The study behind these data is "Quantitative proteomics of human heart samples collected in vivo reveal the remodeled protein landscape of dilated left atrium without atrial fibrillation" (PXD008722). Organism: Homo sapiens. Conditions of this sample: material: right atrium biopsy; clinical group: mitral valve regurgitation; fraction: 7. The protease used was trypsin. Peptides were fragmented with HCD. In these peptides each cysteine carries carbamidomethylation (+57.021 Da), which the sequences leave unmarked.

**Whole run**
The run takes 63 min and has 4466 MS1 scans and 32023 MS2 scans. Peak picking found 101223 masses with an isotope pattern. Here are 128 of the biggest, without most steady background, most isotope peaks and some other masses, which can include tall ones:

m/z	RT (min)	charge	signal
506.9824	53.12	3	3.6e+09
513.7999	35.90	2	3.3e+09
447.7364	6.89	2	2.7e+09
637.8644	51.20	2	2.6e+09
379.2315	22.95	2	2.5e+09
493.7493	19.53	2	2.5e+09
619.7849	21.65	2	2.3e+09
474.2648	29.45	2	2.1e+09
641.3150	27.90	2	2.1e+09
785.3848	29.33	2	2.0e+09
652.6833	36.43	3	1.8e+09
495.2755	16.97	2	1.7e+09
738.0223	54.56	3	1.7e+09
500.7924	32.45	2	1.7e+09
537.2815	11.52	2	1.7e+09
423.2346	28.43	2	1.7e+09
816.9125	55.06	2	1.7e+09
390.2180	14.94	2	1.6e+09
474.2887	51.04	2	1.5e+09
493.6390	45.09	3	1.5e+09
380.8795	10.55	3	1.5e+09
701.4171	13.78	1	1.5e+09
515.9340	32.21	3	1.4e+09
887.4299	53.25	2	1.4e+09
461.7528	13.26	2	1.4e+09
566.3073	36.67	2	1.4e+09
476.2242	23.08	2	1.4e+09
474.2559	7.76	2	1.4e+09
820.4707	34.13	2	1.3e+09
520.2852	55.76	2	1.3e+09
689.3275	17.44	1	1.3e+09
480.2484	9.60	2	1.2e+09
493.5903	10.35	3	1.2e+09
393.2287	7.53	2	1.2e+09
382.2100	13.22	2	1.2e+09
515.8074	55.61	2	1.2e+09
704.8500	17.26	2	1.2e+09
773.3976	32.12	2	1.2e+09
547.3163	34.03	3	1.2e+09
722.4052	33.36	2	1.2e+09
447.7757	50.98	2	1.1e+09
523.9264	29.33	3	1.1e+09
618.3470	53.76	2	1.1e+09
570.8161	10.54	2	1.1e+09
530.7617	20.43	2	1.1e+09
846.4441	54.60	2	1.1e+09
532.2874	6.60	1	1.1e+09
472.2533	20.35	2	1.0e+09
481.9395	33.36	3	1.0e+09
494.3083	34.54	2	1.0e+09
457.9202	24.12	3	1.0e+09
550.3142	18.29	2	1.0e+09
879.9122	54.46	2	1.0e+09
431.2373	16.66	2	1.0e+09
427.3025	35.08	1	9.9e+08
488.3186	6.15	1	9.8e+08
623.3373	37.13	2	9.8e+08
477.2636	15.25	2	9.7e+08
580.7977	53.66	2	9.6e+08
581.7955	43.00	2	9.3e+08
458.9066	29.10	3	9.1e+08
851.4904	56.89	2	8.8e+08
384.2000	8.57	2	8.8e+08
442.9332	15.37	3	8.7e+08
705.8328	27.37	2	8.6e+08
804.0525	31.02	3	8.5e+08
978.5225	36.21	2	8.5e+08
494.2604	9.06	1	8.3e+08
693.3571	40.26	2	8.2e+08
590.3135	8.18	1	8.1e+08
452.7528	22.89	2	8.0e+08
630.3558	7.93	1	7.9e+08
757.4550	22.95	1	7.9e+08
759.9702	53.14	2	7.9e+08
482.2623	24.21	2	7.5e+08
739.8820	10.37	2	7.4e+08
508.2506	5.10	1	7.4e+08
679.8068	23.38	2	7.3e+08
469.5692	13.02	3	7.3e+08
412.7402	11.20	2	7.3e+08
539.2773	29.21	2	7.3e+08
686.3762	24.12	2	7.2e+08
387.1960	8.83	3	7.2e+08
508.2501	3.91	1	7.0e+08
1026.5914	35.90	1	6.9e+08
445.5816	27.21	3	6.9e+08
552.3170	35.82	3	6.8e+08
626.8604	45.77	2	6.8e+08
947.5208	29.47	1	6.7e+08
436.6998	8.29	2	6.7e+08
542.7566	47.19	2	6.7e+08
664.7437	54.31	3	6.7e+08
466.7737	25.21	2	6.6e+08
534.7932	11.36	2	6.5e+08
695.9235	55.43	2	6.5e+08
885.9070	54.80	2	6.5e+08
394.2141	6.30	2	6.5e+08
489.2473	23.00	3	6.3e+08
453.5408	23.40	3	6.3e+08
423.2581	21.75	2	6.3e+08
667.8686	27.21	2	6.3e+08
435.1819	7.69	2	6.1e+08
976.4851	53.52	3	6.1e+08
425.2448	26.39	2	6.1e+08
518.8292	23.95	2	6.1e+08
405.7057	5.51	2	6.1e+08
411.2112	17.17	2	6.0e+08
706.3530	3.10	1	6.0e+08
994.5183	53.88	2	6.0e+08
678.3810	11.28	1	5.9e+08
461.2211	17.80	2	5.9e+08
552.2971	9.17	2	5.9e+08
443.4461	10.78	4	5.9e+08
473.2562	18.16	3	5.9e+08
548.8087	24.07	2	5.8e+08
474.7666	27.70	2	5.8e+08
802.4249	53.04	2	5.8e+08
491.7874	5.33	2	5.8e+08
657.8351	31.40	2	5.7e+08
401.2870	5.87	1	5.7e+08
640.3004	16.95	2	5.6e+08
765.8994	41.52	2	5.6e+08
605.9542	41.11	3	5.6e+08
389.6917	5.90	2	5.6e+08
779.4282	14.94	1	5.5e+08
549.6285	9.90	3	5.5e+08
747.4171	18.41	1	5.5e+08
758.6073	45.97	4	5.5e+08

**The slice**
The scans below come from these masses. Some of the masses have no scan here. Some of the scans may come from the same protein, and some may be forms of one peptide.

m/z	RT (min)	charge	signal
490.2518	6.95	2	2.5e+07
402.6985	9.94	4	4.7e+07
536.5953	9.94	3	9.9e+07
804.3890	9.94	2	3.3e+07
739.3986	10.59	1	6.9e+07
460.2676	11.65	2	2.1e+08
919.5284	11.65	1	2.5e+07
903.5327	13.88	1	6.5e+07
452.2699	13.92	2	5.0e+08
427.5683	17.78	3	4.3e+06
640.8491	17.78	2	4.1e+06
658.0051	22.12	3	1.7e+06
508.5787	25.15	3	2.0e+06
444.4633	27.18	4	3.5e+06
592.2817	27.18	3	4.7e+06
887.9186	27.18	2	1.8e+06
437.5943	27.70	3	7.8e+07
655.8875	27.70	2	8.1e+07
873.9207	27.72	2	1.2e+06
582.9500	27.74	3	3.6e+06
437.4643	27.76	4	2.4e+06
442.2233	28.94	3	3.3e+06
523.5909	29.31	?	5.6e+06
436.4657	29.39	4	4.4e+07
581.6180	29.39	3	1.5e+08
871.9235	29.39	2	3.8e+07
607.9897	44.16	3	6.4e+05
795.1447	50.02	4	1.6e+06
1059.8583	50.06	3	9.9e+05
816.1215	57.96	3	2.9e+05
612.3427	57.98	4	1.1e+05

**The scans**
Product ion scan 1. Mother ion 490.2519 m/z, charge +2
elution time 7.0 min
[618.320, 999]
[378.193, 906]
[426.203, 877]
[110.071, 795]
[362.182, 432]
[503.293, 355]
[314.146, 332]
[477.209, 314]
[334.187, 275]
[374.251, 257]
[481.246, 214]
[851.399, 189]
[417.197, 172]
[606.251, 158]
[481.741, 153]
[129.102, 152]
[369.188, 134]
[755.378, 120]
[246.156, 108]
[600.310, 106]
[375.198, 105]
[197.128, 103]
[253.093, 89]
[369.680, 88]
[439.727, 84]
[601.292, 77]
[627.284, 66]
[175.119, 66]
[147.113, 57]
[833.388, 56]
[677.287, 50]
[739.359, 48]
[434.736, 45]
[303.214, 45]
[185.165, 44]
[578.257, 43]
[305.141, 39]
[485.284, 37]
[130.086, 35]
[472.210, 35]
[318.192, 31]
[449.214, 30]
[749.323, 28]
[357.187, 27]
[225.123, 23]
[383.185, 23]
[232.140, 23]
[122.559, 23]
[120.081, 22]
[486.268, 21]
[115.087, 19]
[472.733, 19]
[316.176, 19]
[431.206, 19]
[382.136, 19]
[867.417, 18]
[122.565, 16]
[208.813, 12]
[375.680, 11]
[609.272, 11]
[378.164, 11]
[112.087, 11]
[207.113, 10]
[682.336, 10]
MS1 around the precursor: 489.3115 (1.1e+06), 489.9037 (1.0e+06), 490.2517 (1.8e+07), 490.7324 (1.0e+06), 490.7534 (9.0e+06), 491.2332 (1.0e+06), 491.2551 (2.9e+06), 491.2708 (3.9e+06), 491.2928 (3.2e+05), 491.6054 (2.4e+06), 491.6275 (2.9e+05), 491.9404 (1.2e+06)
Peptide matches:
- (-17.03)-QLHDEARK - 99%
Assigned peaks:
- y(5), 618.320
- y(6)^2, 378.193
- imm. H, 110.071
- b(3), 362.182
- y(4), 503.293
- b(4), 477.209
- a(3), 334.187
- y(3), 374.251
- prec-H2O^2, 481.246
- b(7)^2, 417.197
- b(5), 606.251
- prec-NH3^2, 481.741
- y(1)-H2O, 129.102
- y(6)-H2O^2, 369.188
- y(6), 755.378
- y(5)-H2O, 600.310
- a(2), 197.128
- int(HD), 253.093
- y(6)-NH3^2, 369.680
- y(5)-NH3, 601.292
- y(1), 147.113
- b(7), 833.388
- b(6), 677.287
- y(7)^2, 434.736
- y(2), 303.214
- a(5), 578.257
- y(4)-H2O, 485.284
- y(1)-NH3, 130.086
- a(4), 449.214
- int(EAR), 357.187
- b(2), 225.123
- y(4)-NH3, 486.268
- int(HDE), 382.136
- imm. R-NH3, 112.087
- b(2)-H2O, 207.113

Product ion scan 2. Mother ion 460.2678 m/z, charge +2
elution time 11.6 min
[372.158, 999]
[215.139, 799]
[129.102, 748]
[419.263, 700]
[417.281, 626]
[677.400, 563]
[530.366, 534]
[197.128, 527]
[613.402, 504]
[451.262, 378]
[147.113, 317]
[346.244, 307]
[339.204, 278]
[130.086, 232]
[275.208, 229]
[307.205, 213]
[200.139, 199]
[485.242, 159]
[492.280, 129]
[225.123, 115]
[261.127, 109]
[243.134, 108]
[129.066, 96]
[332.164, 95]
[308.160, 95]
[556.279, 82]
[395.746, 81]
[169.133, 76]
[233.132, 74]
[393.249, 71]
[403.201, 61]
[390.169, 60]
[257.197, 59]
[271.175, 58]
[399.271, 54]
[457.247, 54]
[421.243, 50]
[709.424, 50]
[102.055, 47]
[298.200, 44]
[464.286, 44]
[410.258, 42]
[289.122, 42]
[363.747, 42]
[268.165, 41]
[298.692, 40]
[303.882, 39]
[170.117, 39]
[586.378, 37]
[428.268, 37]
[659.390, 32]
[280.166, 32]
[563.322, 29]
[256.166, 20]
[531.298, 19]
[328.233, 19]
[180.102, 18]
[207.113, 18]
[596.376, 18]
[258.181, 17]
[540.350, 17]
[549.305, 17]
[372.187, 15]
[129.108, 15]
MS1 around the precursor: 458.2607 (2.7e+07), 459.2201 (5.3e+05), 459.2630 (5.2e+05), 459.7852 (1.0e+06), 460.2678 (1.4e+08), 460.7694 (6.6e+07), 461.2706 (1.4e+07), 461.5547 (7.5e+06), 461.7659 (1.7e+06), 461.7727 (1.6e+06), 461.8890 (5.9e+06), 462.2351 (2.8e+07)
Peptide matches:
- EIM(+15.99)LAAKK - 99%
Assigned peaks:
- b(3)-H2O, 372.158
- a(2), 215.139
- y(1)-H2O, 129.102
- y(4), 417.281
- y(6), 677.400
- y(5), 530.366
- y(6)-CH4SO, 613.402
- prec-H2O^2, 451.262
- y(1), 147.113
- y(3), 346.244
- y(6)^2, 339.204
- y(1)-NH3, 130.086
- y(2), 275.208
- y(6)-CH4SO^2, 307.205
- int(AK), 200.139
- b(4)-H2O, 485.242
- b(2)-H2O, 225.123
- int(IM(+15.99)), 261.127
- b(2), 243.134
- int(M(+15.99)LA), 332.164
- b(5)-H2O, 556.279
- y(7)^2, 395.746
- int(IM(+15.99)-CO), 233.132
- int(M(+15.99)LAA), 403.201
- b(3), 390.169
- y(2)-H2O, 257.197
- int(AAK), 271.175
- y(4)-H2O, 399.271
- b(7)-CH4SO, 709.424
- a(1), 102.055
- y(7)-CH4SO^2, 363.747
- prec-CH4SO^2, 428.268
- int(LAA), 256.166
- y(3)-H2O, 328.233
- y(2)-NH3, 258.181

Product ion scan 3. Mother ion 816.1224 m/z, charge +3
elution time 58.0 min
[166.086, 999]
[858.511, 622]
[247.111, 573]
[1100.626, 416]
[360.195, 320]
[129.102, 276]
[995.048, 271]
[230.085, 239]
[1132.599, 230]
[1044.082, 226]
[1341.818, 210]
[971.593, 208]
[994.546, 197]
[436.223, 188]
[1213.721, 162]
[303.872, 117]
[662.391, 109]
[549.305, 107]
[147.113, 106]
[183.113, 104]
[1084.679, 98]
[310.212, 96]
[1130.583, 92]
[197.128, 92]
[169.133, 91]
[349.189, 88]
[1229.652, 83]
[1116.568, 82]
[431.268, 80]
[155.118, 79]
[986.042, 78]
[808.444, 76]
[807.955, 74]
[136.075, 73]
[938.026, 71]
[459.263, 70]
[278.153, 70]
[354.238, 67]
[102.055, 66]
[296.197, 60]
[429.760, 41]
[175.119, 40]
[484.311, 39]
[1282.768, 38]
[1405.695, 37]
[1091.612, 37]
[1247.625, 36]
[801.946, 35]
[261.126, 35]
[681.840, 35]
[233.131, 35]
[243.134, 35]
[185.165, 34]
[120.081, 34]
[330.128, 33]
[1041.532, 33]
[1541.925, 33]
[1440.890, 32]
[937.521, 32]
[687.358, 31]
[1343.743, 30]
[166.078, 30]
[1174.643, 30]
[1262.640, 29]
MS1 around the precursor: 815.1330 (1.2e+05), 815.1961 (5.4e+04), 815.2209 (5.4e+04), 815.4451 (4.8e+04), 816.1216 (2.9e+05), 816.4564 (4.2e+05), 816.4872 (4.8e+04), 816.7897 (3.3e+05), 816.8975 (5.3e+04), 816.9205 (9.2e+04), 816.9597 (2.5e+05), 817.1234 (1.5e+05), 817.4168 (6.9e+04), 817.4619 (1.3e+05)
Peptide matches:
- VM(+15.99)LVNSMNTVKELLPVLISAMK - 99%
Assigned peaks:
- y(8), 858.511
- b(2), 247.111
- y(20)^2, 1100.626
- b(3), 360.195
- y(1)-H2O, 129.102
- y(18)^2+i, 995.048
- y(19)^2, 1044.082
- y(12), 1341.818
- y(9), 971.593
- y(18)^2, 994.546
- y(4), 436.223
- y(11), 1213.721
- y(6), 662.391
- y(5), 549.305
- y(1), 147.113
- b(2)-CH4SO, 183.113
- y(10), 1084.679
- int(LPV), 310.212
- int(PV), 197.128
- int(PV-CO), 169.133
- y(3), 349.189
- a(4), 431.268
- y(18)-NH3^2, 986.042
- b(4), 459.263
- y(2), 278.153
- imm. E, 102.055
- b(3)-CH4SO, 296.197
- y(8)^2, 429.760
- int(KELL), 484.311
- y(20)-H2O^2, 1091.612
- y(2)-NH3, 261.126
- b(12)^2, 681.840
- int(EL), 243.134
- b(10)-CH4SO, 1041.532
- y(14), 1541.925
- y(13), 1440.890
- y(17)^2, 937.521

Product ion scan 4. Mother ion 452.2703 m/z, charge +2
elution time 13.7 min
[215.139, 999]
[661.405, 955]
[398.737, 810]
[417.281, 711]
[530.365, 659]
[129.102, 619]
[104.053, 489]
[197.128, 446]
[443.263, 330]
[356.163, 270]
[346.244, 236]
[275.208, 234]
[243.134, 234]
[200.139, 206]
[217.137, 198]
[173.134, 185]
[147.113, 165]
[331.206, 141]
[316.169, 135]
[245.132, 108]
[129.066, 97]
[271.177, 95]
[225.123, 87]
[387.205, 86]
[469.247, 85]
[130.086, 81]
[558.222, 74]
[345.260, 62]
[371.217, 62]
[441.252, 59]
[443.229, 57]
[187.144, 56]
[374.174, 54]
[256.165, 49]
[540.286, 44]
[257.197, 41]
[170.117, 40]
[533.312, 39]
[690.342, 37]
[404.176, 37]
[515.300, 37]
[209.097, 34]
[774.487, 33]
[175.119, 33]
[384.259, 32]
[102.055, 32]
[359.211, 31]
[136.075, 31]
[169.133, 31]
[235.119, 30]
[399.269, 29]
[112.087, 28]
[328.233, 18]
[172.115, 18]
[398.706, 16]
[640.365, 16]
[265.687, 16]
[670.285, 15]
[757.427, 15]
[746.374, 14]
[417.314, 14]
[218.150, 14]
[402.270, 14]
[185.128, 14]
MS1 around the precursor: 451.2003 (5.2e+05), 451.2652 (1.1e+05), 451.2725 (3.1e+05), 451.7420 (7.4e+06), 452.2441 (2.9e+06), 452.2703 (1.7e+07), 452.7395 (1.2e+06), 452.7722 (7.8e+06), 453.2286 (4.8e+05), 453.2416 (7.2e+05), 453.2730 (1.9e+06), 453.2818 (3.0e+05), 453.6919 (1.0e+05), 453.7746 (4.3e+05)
Against scan 2, this peptide measures about 16.00 Da lighter. The peaks in common include that scan's b(2), y(1), y(2), y(3), y(4) and y(5). Moved by the same mass, divided by the ion's charge: that scan's b(3) to 374.174, y(6) to 661.405, y(6)^2 to 331.206.
Peptide matches:
- EIMLAAKK - 99%
Assigned peaks:
- a(2), 215.139
- y(6), 661.405
- y(4), 417.281
- y(5), 530.365
- y(1)-H2O, 129.102
- imm. M, 104.053
- prec-H2O^2, 443.263
- b(3)-H2O, 356.163
- y(3), 346.244
- y(2), 275.208
- b(2), 243.134
- int(AK), 200.139
- int(IM-CO), 217.137
- y(1), 147.113
- y(6)^2, 331.206
- int(MLA), 316.169
- int(IM), 245.132
- int(AAK), 271.177
- b(2)-H2O, 225.123
- int(MLAA), 387.205
- b(4)-H2O, 469.247
- y(1)-NH3, 130.086
- b(3), 374.174
- int(LAA), 256.165
- b(5)-H2O, 540.286
- y(2)-H2O, 257.197
- y(7), 774.487
- int(LAAK), 384.259
- a(1), 102.055
- y(4)-H2O, 399.269
- y(3)-H2O, 328.233
- y(5)^2, 265.687
- b(7), 757.427
- int(LA), 185.128

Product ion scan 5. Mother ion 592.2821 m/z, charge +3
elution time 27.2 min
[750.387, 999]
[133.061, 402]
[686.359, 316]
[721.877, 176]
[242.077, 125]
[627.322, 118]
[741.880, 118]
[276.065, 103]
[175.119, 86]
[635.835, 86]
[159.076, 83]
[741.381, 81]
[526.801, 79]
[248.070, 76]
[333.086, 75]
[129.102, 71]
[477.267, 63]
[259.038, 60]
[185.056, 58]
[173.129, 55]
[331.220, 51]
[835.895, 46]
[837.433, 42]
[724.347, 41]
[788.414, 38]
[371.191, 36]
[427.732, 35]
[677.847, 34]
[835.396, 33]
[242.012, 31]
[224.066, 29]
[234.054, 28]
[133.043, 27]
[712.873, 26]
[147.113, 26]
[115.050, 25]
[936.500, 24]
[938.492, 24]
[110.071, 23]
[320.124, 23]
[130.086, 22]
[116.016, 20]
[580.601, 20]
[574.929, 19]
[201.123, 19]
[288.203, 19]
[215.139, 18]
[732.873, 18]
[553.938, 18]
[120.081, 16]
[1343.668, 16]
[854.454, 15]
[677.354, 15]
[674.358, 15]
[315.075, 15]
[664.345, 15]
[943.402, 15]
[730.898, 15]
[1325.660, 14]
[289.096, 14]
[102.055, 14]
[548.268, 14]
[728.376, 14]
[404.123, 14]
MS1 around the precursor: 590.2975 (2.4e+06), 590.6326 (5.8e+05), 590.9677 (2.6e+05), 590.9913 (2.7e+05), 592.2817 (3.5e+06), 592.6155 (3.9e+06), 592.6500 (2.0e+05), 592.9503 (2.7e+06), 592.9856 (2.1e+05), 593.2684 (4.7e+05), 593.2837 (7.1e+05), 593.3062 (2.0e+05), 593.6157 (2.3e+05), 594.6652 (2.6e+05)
Peptide matches:
- DCGATW(+31.99)VVLGHSERR - 90%
Assigned peaks:
- y(13)^2, 750.387
- y(11)^2, 686.359
- y(12)^2, 721.877
- y(10)-NH3^2, 627.322
- y(13)-NH3^2, 741.880
- b(2), 276.065
- y(1), 175.119
- y(10)^2, 635.835
- y(6), 741.381
- y(9)^2, 526.801
- a(2), 248.070
- b(3), 333.086
- y(8)^2, 477.267
- y(2), 331.220
- y(7)-NH3, 837.433
- y(6)-NH3, 724.347
- y(6)^2, 371.191
- y(7)^2, 427.732
- y(11)-NH3^2, 677.847
- imm. C(cam), 133.043
- y(12)-H2O^2, 712.873
- y(8)-NH3, 936.500
- imm. H, 110.071
- int(TW(+31.99)), 320.124
- y(14)^3, 553.938
- y(7), 854.454
- y(11)-H2O^2, 677.354
- b(3)-H2O, 315.075
- int(CGA), 289.096
- imm. E, 102.055
- b(4), 404.123

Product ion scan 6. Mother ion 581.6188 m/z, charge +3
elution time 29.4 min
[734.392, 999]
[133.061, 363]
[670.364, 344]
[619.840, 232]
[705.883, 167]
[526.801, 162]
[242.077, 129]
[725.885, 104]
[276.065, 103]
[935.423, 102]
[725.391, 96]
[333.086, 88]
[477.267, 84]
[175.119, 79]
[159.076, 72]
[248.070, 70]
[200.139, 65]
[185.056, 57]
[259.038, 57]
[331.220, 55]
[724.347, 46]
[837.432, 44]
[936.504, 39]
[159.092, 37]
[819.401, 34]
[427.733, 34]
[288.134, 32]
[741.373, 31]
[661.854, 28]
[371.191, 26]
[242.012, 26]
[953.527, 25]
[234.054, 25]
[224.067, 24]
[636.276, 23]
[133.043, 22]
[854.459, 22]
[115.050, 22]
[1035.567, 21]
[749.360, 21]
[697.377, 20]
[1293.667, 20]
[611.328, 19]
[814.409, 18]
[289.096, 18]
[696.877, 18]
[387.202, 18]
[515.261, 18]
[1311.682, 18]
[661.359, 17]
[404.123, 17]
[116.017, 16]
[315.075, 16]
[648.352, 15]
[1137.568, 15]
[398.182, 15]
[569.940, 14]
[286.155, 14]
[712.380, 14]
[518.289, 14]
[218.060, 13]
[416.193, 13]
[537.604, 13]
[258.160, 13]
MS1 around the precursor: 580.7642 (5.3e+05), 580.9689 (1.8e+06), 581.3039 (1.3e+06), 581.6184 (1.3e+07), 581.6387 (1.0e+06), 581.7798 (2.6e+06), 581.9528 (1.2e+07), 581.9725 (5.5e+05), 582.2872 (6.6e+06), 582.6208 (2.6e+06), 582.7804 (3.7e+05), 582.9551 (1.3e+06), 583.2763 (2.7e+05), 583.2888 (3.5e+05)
Compared with scan 5, the neutral mass is about 31.99 Da lighter. The peaks in common include scan 5's y(1), y(2), y(6), y(6)^2, y(7), y(7)^2, y(8)^2 and y(9)^2. Moved by the same mass, divided by the ion's charge: that scan's y(10)^2 to 619.840, y(11)^2 to 670.364, y(12)^2 to 705.883, y(13)^2 to 734.392.
Peptide matches:
- DCGATWVVLGHSERR - 99%
Assigned peaks:
- y(13)^2, 734.392
- y(11)^2, 670.364
- y(10)^2, 619.840
- y(12)^2, 705.883
- y(9)^2, 526.801
- y(13)-NH3^2, 725.885
- b(2), 276.065
- y(13)-H2O^2, 725.391
- b(3), 333.086
- y(8)^2, 477.267
- y(1), 175.119
- a(2), 248.070
- y(2), 331.220
- y(6)-NH3, 724.347
- y(7)-NH3, 837.432
- y(8)-NH3, 936.504
- imm. W, 159.092
- y(7)^2, 427.733
- int(TW), 288.134
- y(6), 741.373
- y(11)-NH3^2, 661.854
- y(6)^2, 371.191
- y(8), 953.527
- imm. C(cam), 133.043
- y(7), 854.459
- y(9)-NH3, 1035.567
- y(12)-H2O^2+i, 697.377
- y(10)-NH3^2, 611.328
- y(14)^2, 814.409
- int(CGA), 289.096
- y(12)-H2O^2, 696.877
- int(TWV), 387.202
- y(11)-H2O^2, 661.359
- b(4), 404.123
- b(3)-H2O, 315.075
- int(WV), 286.155
- y(9)-NH3^2, 518.289
- int(CG), 218.060
- int(GATW), 416.193
- int(WV-CO), 258.160

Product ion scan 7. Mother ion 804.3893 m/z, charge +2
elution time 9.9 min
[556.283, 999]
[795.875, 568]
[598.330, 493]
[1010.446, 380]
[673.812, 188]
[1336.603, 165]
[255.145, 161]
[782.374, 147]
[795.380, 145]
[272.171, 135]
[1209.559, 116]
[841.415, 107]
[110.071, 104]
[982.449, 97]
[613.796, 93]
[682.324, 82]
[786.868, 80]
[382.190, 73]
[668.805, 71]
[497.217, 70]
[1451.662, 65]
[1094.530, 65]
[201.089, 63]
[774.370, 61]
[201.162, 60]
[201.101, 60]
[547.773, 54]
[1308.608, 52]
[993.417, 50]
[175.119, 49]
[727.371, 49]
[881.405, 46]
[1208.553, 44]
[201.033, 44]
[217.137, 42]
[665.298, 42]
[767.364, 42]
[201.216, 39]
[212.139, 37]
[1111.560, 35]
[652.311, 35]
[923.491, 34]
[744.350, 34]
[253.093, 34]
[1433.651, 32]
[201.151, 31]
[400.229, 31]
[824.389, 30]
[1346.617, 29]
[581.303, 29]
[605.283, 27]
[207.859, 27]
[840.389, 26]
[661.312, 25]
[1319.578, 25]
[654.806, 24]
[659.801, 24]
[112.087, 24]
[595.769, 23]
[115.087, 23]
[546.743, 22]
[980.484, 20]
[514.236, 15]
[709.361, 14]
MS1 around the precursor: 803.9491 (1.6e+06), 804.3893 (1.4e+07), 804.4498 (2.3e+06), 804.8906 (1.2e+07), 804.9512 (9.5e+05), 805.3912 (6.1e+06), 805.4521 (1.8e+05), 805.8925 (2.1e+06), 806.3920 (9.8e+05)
Peptide matches:
- MLHDNRNEPTQPR - 99%
Assigned peaks:
- y(9)^2, 556.283
- prec-NH3^2, 795.875
- y(5), 598.330
- b(8), 1010.446
- y(11)-NH3^2, 673.812
- b(11), 1336.603
- y(2)-NH3, 255.145
- prec-H2O^2, 795.380
- y(2), 272.171
- y(10)-NH3, 1209.559
- y(7), 841.415
- imm. H, 110.071
- a(8), 982.449
- y(10)^2, 613.796
- y(11)^2, 682.324
- b(3), 382.190
- b(11)^2, 668.805
- b(4), 497.217
- y(9)-NH3, 1094.530
- y(9)-NH3^2, 547.773
- a(11), 1308.608
- b(8)-NH3, 993.417
- y(1), 175.119
- y(6), 727.371
- b(7), 881.405
- b(10), 1208.553
- a(2), 217.137
- b(6), 767.364
- y(9), 1111.560
- int(HD), 253.093
- b(12), 1433.651
- y(3), 400.229
- y(7)-NH3, 824.389
- y(11)-NH3, 1346.617
- y(5)-NH3, 581.303
- y(10)-NH3^2, 605.283
- b(11)-NH3, 1319.578
- b(11)-H2O^2, 659.801
- imm. R-NH3, 112.087
- b(10)-H2O^2, 595.769
- y(8)-NH3, 980.484
- int(NRNE), 514.236
- y(6)-H2O, 709.361

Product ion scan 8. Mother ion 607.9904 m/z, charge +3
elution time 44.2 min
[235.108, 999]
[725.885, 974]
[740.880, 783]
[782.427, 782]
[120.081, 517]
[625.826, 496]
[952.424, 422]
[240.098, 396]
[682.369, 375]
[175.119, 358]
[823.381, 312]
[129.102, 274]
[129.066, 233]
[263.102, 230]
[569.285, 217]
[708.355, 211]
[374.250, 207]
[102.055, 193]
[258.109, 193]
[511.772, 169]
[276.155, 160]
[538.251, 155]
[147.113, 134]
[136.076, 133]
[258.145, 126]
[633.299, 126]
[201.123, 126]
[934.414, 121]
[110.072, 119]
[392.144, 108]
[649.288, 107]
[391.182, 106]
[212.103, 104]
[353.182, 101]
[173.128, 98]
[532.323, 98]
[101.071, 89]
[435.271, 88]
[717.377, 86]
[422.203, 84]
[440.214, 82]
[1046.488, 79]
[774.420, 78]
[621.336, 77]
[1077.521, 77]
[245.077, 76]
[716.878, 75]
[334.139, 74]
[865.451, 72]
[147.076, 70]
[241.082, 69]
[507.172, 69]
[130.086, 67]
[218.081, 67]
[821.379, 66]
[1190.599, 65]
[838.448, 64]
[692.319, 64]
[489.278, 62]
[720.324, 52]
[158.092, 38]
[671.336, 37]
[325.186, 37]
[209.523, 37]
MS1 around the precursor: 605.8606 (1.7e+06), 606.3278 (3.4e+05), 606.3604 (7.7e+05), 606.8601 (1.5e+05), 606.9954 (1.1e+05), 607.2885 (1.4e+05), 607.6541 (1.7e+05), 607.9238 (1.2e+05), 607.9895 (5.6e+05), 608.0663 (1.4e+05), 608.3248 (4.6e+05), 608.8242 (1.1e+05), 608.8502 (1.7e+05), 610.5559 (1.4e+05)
Peptide matches: none found

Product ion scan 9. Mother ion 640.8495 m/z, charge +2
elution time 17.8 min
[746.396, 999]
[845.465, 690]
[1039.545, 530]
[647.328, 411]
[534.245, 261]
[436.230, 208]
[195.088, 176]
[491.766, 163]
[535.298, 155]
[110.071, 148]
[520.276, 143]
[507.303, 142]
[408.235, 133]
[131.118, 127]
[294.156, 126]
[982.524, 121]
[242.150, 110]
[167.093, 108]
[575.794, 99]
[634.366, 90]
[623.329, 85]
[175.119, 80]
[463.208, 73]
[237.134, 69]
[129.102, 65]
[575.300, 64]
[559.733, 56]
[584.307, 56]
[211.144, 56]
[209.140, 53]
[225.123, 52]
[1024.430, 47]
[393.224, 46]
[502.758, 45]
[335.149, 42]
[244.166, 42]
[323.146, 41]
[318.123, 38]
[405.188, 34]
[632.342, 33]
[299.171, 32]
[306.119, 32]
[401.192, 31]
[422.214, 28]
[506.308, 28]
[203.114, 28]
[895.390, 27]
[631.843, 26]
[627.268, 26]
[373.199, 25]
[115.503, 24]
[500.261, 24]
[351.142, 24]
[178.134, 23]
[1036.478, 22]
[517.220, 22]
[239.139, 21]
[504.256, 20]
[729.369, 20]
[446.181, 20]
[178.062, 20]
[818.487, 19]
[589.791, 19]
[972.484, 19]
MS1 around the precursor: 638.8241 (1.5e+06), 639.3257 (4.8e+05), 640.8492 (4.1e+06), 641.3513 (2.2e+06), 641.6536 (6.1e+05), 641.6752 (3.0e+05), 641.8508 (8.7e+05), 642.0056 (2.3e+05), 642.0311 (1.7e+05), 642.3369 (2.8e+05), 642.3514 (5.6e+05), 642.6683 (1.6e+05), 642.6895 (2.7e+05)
Peptide matches:
- LQGHVVLAQCR - 99%
Assigned peaks:
- y(6), 746.396
- y(7), 845.465
- y(9), 1039.545
- y(5), 647.328
- y(4), 534.245
- b(4), 436.230
- int(GH), 195.088
- y(8)^2, 491.766
- b(5), 535.298
- imm. H, 110.071
- y(9)^2, 520.276
- a(5), 507.303
- a(4), 408.235
- int(GHV), 294.156
- y(8), 982.524
- b(2), 242.150
- int(GH-CO), 167.093
- y(10)-NH3^2, 575.794
- b(6), 634.366
- y(1), 175.119
- y(3), 463.208
- int(HV), 237.134
- y(10)^2, 584.307
- int(HV-CO), 209.140
- b(2)-NH3, 225.123
- int(GHVV), 393.224
- y(2), 335.149
- int(QGH), 323.146
- y(2)-NH3, 318.123
- prec-H2O^2+i, 632.342
- b(3), 299.171
- int(QGHV), 422.214
- prec-H2O^2, 631.843
- y(4)-NH3, 517.220
- y(6)-NH3, 729.369
- y(3)-NH3, 446.181
- b(8), 818.487

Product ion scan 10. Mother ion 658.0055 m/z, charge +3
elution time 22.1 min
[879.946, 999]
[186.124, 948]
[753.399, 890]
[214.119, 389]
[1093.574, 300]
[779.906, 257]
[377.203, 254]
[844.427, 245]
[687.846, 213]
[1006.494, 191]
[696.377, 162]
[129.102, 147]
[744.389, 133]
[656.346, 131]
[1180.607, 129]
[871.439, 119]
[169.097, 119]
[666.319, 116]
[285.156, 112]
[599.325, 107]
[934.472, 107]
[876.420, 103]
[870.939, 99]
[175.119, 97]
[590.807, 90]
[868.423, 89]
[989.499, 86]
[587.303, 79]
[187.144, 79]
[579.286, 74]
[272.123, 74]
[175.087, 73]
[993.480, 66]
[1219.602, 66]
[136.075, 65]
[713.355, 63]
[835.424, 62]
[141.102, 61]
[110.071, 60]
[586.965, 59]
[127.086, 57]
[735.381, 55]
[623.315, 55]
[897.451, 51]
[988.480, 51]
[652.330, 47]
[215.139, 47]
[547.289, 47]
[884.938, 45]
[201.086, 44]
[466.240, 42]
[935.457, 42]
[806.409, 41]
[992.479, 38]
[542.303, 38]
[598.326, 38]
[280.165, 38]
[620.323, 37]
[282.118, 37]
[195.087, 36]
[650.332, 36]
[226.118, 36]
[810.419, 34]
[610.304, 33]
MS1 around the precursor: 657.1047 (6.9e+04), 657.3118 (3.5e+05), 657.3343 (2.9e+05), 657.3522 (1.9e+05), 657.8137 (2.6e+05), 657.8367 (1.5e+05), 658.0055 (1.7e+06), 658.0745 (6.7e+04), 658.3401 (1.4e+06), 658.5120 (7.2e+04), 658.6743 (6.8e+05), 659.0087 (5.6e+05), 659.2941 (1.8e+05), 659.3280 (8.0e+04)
Peptide matches:
- NVAEALGHSPKDPGGGGGPVR - 99%
Assigned peaks:
- y(19)^2, 879.946
- y(3)^2, 186.124
- y(9), 753.399
- b(2), 214.119
- y(12), 1093.574
- y(17)^2, 779.906
- y(9)^2, 377.203
- y(18)^2, 844.427
- y(15)^2, 687.846
- y(16)^2, 744.389
- y(8), 656.346
- y(13), 1180.607
- y(19)-NH3^2, 871.439
- b(3), 285.156
- y(7), 599.325
- y(19)-H2O^2, 870.939
- y(1), 175.119
- y(13)^2, 590.807
- y(10), 868.423
- y(19)^3+i, 587.303
- int(AEA), 272.123
- b(12), 1219.602
- y(18)-H2O^2, 835.424
- imm. H, 110.071
- y(19)^3, 586.965
- y(16)-H2O^2, 735.381
- prec-NH3^3, 652.330
- y(12)^2, 547.289
- int(AE), 201.086
- y(6), 542.303
- int(GHS), 282.118
- int(GH), 195.087
- b(12)^2, 610.304

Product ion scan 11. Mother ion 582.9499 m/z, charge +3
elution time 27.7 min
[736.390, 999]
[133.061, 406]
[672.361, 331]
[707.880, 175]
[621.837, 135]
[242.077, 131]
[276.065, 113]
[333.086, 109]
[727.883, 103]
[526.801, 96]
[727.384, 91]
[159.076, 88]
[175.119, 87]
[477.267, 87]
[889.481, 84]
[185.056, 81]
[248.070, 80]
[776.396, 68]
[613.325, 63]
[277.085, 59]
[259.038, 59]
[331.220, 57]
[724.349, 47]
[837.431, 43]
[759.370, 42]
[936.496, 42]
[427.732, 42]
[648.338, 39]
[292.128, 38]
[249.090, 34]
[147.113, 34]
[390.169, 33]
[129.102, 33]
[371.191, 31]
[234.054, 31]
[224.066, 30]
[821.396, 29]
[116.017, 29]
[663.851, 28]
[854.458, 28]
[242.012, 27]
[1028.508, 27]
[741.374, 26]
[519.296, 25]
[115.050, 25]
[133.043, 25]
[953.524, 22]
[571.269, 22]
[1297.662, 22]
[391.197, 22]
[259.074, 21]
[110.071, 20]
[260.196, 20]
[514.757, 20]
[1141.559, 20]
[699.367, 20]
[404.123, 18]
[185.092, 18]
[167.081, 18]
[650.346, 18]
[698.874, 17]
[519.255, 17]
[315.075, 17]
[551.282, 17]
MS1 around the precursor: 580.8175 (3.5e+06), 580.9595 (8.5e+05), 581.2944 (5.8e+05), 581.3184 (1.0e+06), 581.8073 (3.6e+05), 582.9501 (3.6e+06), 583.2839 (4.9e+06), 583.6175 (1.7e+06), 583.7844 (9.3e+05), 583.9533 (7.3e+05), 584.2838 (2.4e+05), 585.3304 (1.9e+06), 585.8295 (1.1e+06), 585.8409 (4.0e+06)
Against scan 6, this peptide measures about 3.99 Da heavier. Recurring here: scan 6's y(2), y(6), y(6)^2, y(7), y(7)^2, y(8), y(8)^2 and y(9)^2. Moved by the same mass, divided by the ion's charge: scan 6's y(10)^2 to 621.837, y(11)^2 to 672.361, y(12)^2 to 707.880, y(13)^2 to 736.390.
Peptide matches:
- DCGATW(+3.99)VVLGHSERR - 90%
Assigned peaks:
- y(13)^2, 736.390
- y(11)^2, 672.361
- y(12)^2, 707.880
- y(10)^2, 621.837
- b(2), 276.065
- b(3), 333.086
- y(13)-NH3^2, 727.883
- y(9)^2, 526.801
- y(13)-H2O^2, 727.384
- y(1), 175.119
- y(8)^2, 477.267
- a(2), 248.070
- y(10)-NH3^2, 613.325
- y(2), 331.220
- y(6)-NH3, 724.349
- y(7)-NH3, 837.431
- y(8)-NH3, 936.496
- y(7)^2, 427.732
- int(TW(+3.99)), 292.128
- y(6)^2, 371.191
- y(11)-NH3^2, 663.851
- y(7), 854.458
- y(6), 741.374
- imm. C(cam), 133.043
- y(8), 953.524
- int(TW(+3.99)V), 391.197
- imm. H, 110.071
- y(12)-NH3^2, 699.367
- b(4), 404.123
- y(12)-H2O^2, 698.874
- b(3)-H2O, 315.075

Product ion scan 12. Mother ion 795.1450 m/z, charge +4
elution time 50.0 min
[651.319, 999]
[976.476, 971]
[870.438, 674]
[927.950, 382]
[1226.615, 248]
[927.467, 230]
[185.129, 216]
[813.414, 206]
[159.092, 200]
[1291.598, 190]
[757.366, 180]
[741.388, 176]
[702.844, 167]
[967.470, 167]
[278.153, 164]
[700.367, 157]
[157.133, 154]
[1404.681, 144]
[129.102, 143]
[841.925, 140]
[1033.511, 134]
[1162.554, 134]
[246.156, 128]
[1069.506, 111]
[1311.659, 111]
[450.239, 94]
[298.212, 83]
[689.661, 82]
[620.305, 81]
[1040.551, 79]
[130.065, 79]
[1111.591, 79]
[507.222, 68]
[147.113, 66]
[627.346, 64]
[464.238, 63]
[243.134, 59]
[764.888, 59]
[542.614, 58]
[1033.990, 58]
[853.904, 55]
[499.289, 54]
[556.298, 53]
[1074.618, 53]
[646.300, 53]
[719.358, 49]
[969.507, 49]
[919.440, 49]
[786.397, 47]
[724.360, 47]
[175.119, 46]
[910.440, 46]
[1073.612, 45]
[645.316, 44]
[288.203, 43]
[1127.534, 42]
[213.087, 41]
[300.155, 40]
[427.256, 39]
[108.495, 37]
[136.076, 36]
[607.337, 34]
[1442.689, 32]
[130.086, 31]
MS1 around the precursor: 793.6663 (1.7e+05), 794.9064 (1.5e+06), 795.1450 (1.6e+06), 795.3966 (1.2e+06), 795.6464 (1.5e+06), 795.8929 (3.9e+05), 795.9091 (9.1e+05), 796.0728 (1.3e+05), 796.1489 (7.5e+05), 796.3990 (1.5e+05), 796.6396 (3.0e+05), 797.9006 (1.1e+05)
Peptide matches:
- KIDAAQNWLADPN(+0.98)GGPEGEEQIRGALAEAR - 98%
Assigned peaks:
- y(19)^3, 651.319
- y(19)^2, 976.476
- y(17)^2, 870.438
- y(18)^2, 927.950
- b(11), 1226.615
- b(8), 927.467
- int(LA), 185.129
- y(15)^2, 813.414
- imm. W, 159.092
- b(7), 741.388
- y(19)-H2O^2, 967.470
- y(13)^2, 700.367
- int(LA-CO), 157.133
- y(16)^2, 841.925
- y(2), 246.156
- y(21)^2, 1069.506
- y(20)^3, 689.661
- b(9), 1040.551
- b(10), 1111.591
- b(6), 627.346
- b(8)^2, 464.238
- y(14)^2, 764.888
- y(15)^3, 542.614
- y(20)^2, 1033.990
- b(5), 499.289
- b(10)^2, 556.298
- y(18)-NH3^2, 919.440
- b(7)-NH3, 724.360
- y(1), 175.119
- b(8)-NH3, 910.440
- int(DP), 213.087
- int(IDA), 300.155
- y(11)^2, 607.337

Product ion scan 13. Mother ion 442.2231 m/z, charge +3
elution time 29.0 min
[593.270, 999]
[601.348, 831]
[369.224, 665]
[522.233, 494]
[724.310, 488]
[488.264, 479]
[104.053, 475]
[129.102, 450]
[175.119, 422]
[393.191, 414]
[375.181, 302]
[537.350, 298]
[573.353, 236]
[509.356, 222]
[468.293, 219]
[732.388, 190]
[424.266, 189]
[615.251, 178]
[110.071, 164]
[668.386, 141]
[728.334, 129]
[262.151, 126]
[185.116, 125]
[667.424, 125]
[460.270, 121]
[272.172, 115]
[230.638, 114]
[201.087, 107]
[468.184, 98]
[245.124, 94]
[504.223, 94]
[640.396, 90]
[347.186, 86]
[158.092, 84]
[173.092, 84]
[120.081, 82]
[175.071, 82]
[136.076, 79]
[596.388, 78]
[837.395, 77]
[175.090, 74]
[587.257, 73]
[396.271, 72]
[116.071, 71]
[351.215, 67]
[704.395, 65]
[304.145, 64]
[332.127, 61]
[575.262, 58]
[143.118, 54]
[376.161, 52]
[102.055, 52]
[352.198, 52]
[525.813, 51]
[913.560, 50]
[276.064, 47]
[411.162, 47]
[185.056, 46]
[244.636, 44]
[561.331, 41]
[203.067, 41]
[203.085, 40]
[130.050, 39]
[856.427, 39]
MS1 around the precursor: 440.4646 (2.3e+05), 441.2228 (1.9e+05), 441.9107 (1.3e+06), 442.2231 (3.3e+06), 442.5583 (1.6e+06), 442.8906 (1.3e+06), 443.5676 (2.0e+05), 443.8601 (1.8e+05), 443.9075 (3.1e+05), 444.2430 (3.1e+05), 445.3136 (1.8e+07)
Peptide matches:
- RM(+15.99)ALLMAEMSR - 99%
Assigned peaks:
- y(5), 593.270
- b(5), 601.348
- y(4), 522.233
- y(6), 724.310
- b(4), 488.264
- imm. M, 104.053
- y(1), 175.119
- y(3), 393.191
- b(3), 375.181
- b(5)-CH4SO, 537.350
- a(5), 573.353
- b(6), 732.388
- b(4)-CH4SO, 424.266
- b(6)-CH4SO, 668.386
- y(2), 262.151
- a(4), 460.270
- int(AE), 201.087
- y(2)-NH3, 245.124
- y(4)-H2O, 504.223
- a(3), 347.186
- y(1)-NH3, 158.092
- int(AE-CO), 173.092
- y(7), 837.395
- int(MA-CO), 175.090
- a(6), 704.395
- b(2), 304.145
- int(MAE), 332.127
- y(5)-H2O, 575.262
- y(3)-NH3, 376.161
- imm. E, 102.055
- b(4)^2, 244.636
- int(MA), 203.085
Likely co-fragmented peptide: DSAHGFLKVPPR, charge 3, m/z 441.91; its peaks: b(2) 203.067, y(2) 272.172, y(3) 369.224, b(4) 411.162, b(5) 468.184, y(4) 468.293, y(5) 596.388, b(6) 615.251, b(7) 728.334, b(8) 856.427, y(8) 913.560

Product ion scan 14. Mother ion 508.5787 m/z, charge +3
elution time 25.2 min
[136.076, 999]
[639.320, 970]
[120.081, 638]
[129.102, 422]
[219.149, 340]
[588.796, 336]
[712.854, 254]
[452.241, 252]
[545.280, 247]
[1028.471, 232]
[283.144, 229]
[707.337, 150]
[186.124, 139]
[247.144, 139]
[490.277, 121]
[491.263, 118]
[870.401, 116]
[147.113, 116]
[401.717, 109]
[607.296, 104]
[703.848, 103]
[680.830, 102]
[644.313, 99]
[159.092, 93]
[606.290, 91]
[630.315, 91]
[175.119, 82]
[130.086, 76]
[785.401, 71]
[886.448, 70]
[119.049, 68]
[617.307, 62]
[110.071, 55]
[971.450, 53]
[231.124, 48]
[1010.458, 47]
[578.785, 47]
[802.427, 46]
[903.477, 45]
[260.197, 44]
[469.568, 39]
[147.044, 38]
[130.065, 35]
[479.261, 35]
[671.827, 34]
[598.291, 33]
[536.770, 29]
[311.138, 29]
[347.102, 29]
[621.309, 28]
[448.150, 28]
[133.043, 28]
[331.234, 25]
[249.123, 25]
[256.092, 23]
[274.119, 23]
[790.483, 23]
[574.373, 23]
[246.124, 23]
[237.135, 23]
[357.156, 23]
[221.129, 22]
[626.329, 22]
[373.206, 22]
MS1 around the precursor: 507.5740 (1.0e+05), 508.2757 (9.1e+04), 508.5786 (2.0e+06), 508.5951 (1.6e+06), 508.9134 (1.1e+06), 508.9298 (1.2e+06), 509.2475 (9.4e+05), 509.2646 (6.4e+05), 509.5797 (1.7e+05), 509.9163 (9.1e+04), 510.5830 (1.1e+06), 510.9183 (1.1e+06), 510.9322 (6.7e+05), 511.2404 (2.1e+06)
Peptide matches:
- YFGKGTYTDCAIK - 99%
Assigned peaks:
- imm. Y, 136.076
- imm. F, 120.081
- y(1)-H2O, 129.102
- y(9), 1028.471
- a(2), 283.144
- y(6), 707.337
- int(GK), 186.124
- y(4), 491.263
- y(7), 870.401
- y(1), 147.113
- y(11)^2, 607.296
- y(12)^2, 680.830
- y(5), 606.290
- y(1)-NH3, 130.086
- y(8), 971.450
- y(9)-H2O, 1010.458
- y(10)^2, 578.785
- y(2), 260.197
- y(12)-H2O^2, 671.827
- y(11)-H2O^2, 598.291
- b(2), 311.138
- int(DCA), 347.102
- int(TDCA), 448.150
- imm. C(cam), 133.043
- y(3), 331.234

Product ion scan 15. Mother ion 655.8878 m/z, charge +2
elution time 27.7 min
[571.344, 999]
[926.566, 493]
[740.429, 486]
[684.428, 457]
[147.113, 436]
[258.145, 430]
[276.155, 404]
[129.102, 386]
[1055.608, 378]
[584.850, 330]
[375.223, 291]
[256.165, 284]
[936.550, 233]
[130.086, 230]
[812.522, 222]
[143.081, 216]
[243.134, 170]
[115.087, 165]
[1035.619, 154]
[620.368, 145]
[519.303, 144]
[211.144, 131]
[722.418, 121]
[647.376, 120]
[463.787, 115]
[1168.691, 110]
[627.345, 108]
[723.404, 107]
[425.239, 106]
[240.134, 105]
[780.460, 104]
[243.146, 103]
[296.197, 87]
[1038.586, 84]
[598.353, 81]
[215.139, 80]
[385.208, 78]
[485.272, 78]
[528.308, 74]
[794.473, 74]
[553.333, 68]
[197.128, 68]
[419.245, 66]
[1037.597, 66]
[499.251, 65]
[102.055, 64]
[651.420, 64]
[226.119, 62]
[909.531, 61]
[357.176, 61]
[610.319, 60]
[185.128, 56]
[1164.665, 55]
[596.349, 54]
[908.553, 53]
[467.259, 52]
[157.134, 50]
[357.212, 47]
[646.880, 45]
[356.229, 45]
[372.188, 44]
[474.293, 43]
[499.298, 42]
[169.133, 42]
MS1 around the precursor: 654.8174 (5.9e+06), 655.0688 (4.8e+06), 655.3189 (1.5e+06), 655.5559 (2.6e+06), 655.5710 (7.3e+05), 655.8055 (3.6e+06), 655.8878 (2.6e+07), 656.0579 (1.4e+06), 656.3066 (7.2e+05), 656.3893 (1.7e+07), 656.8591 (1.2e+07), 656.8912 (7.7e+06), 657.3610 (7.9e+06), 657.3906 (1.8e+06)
Peptide matches:
- AALENKLPVVEK - 99%
Assigned peaks:
- y(5), 571.344
- y(8), 926.566
- b(7), 740.429
- y(6), 684.428
- y(1), 147.113
- y(2)-H2O, 258.145
- y(2), 276.155
- y(1)-H2O, 129.102
- y(9), 1055.608
- y(10)^2, 584.850
- y(3), 375.223
- b(3), 256.165
- b(9), 936.550
- y(1)-NH3, 130.086
- y(7), 812.522
- b(2), 143.081
- int(LE), 243.134
- a(2), 115.087
- b(10), 1035.619
- y(11)^2, 620.368
- y(9)-H2O^2, 519.303
- int(LP), 211.144
- b(7)-H2O, 722.418
- prec-NH3^2, 647.376
- y(8)^2, 463.787
- y(10), 1168.691
- b(6), 627.345
- b(7)-NH3, 723.404
- int(PVVE), 425.239
- int(NK), 243.146
- int(PVV), 296.197
- y(9)-NH3, 1038.586
- int(LE-CO), 215.139
- b(4), 385.208
- int(LENK), 485.272
- y(9)^2, 528.308
- y(5)-H2O, 553.333
- int(PV), 197.128
- b(8)^2, 419.245
- y(9)-H2O, 1037.597
- b(5), 499.251
- imm. E, 102.055
- int(LEN), 357.176
- b(6)-NH3, 610.319
- int(AL), 185.128
- b(11), 1164.665
- y(8)-H2O, 908.553
- int(AL-CO), 157.134
- y(3)-H2O, 357.212
- prec-H2O^2, 646.880
- int(NKL), 356.229
- int(ENK), 372.188
- y(4), 474.293
- int(PV-CO), 169.133

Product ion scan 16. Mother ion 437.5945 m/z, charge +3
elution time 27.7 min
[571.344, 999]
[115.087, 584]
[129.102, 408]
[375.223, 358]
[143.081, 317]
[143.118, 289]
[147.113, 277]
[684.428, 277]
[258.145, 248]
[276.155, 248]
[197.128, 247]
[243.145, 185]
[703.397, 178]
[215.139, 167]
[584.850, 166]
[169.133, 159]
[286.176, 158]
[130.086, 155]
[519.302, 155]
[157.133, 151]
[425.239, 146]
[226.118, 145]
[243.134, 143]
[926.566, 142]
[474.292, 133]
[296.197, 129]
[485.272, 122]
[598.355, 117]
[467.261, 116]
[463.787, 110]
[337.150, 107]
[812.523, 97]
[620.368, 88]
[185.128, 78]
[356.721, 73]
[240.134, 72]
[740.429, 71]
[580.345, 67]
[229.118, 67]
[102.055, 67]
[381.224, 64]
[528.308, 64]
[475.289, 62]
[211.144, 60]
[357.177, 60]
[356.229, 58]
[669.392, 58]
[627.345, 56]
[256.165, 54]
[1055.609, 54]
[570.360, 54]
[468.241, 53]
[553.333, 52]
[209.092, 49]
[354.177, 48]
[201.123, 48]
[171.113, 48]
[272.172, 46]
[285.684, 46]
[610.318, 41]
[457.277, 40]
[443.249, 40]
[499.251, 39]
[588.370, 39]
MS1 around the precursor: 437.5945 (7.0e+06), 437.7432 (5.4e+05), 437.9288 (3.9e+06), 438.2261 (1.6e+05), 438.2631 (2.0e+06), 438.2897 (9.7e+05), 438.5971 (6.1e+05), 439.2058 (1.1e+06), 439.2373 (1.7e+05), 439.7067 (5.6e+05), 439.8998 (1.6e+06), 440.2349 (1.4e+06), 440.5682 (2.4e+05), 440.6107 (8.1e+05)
Same neutral mass as scan 15, in a different charge state and at about the same time. The peaks in common include that scan's y(6), y(7), y(8), y(8)^2, y(9), y(9)^2, y(10)^2 and y(11)^2.
Peptide matches:
- AALENKLPVVEK - 99%
Assigned peaks:
- y(5), 571.344
- a(2), 115.087
- y(1)-H2O, 129.102
- y(3), 375.223
- b(2), 143.081
- y(1), 147.113
- y(6), 684.428
- y(2)-H2O, 258.145
- y(2), 276.155
- int(PV), 197.128
- int(NK), 243.145
- int(LE-CO), 215.139
- y(10)^2, 584.850
- int(PV-CO), 169.133
- y(5)^2, 286.176
- y(1)-NH3, 130.086
- y(9)-H2O^2, 519.302
- int(AL-CO), 157.133
- int(PVVE), 425.239
- int(LE), 243.134
- y(8), 926.566
- y(4), 474.292
- int(PVV), 296.197
- int(LENK), 485.272
- y(8)^2, 463.787
- y(7), 812.523
- y(11)^2, 620.368
- int(AL), 185.128
- b(7), 740.429
- int(VE), 229.118
- imm. E, 102.055
- y(9)^2, 528.308
- int(LP), 211.144
- int(LEN), 357.177
- int(NKL), 356.229
- b(6), 627.345
- b(3), 256.165
- y(9), 1055.609
- y(5)-H2O, 553.333
- int(VE-CO), 201.123
- b(6)-NH3, 610.318
- b(5), 499.251

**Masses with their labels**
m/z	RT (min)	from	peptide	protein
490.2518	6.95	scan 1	(-17.03)-QLHDEARK	VCL
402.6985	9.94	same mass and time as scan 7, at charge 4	MLHDNRNEPTQPR	PDLIM3
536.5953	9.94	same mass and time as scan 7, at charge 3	MLHDNRNEPTQPR	PDLIM3
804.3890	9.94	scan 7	MLHDNRNEPTQPR	PDLIM3
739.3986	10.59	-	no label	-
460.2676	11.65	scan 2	EIM(+15.99)LAAKK	COX5B
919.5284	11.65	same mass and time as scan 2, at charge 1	EIM(+15.99)LAAKK	COX5B
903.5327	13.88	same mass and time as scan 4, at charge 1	EIMLAAKK	COX5B
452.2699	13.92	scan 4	EIMLAAKK	COX5B
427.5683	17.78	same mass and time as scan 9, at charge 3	LQGHVVLAQCR	SCLY
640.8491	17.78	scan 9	LQGHVVLAQCR	SCLY
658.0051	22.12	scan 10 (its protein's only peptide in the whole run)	NVAEALGHSPKDPGGGGGPVR	IRF2BP1 (rests on one peptide)
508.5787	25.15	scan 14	YFGKGTYTDCAIK	COL6A1
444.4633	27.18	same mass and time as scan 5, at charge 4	DCGATW(+31.99)VVLGHSERR	TPI1
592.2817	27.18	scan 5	DCGATW(+31.99)VVLGHSERR	TPI1
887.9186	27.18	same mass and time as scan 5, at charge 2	DCGATW(+31.99)VVLGHSERR	TPI1
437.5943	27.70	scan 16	AALENKLPVVEK	ANKRD1
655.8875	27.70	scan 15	AALENKLPVVEK	ANKRD1
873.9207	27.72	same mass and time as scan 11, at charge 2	DCGATW(+3.99)VVLGHSERR	TPI1
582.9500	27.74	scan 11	DCGATW(+3.99)VVLGHSERR	TPI1
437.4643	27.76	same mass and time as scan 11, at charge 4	DCGATW(+3.99)VVLGHSERR	TPI1
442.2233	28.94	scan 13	RM(+15.99)ALLMAEMSR	VCL
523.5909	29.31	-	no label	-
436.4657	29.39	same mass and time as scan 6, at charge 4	DCGATWVVLGHSERR	TPI1
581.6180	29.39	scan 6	DCGATWVVLGHSERR	TPI1
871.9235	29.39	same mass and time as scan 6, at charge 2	DCGATWVVLGHSERR	TPI1
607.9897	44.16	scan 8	no label	-
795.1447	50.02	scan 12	KIDAAQNWLADPN(+0.98)GGPEGEEQIRGALAEAR	VCL
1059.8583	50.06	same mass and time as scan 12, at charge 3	KIDAAQNWLADPN(+0.98)GGPEGEEQIRGALAEAR	VCL
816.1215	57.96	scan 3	VM(+15.99)LVNSMNTVKELLPVLISAMK	VCL
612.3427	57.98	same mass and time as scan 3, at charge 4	VM(+15.99)LVNSMNTVKELLPVLISAMK	VCL

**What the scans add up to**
- Scans 1, 3, 12 and 13: 4 peptides of Vinculin (VCL, P18206). These scans cover residues 189-210, 387-416, 904-911 and 993-1003 of its 1134 residues.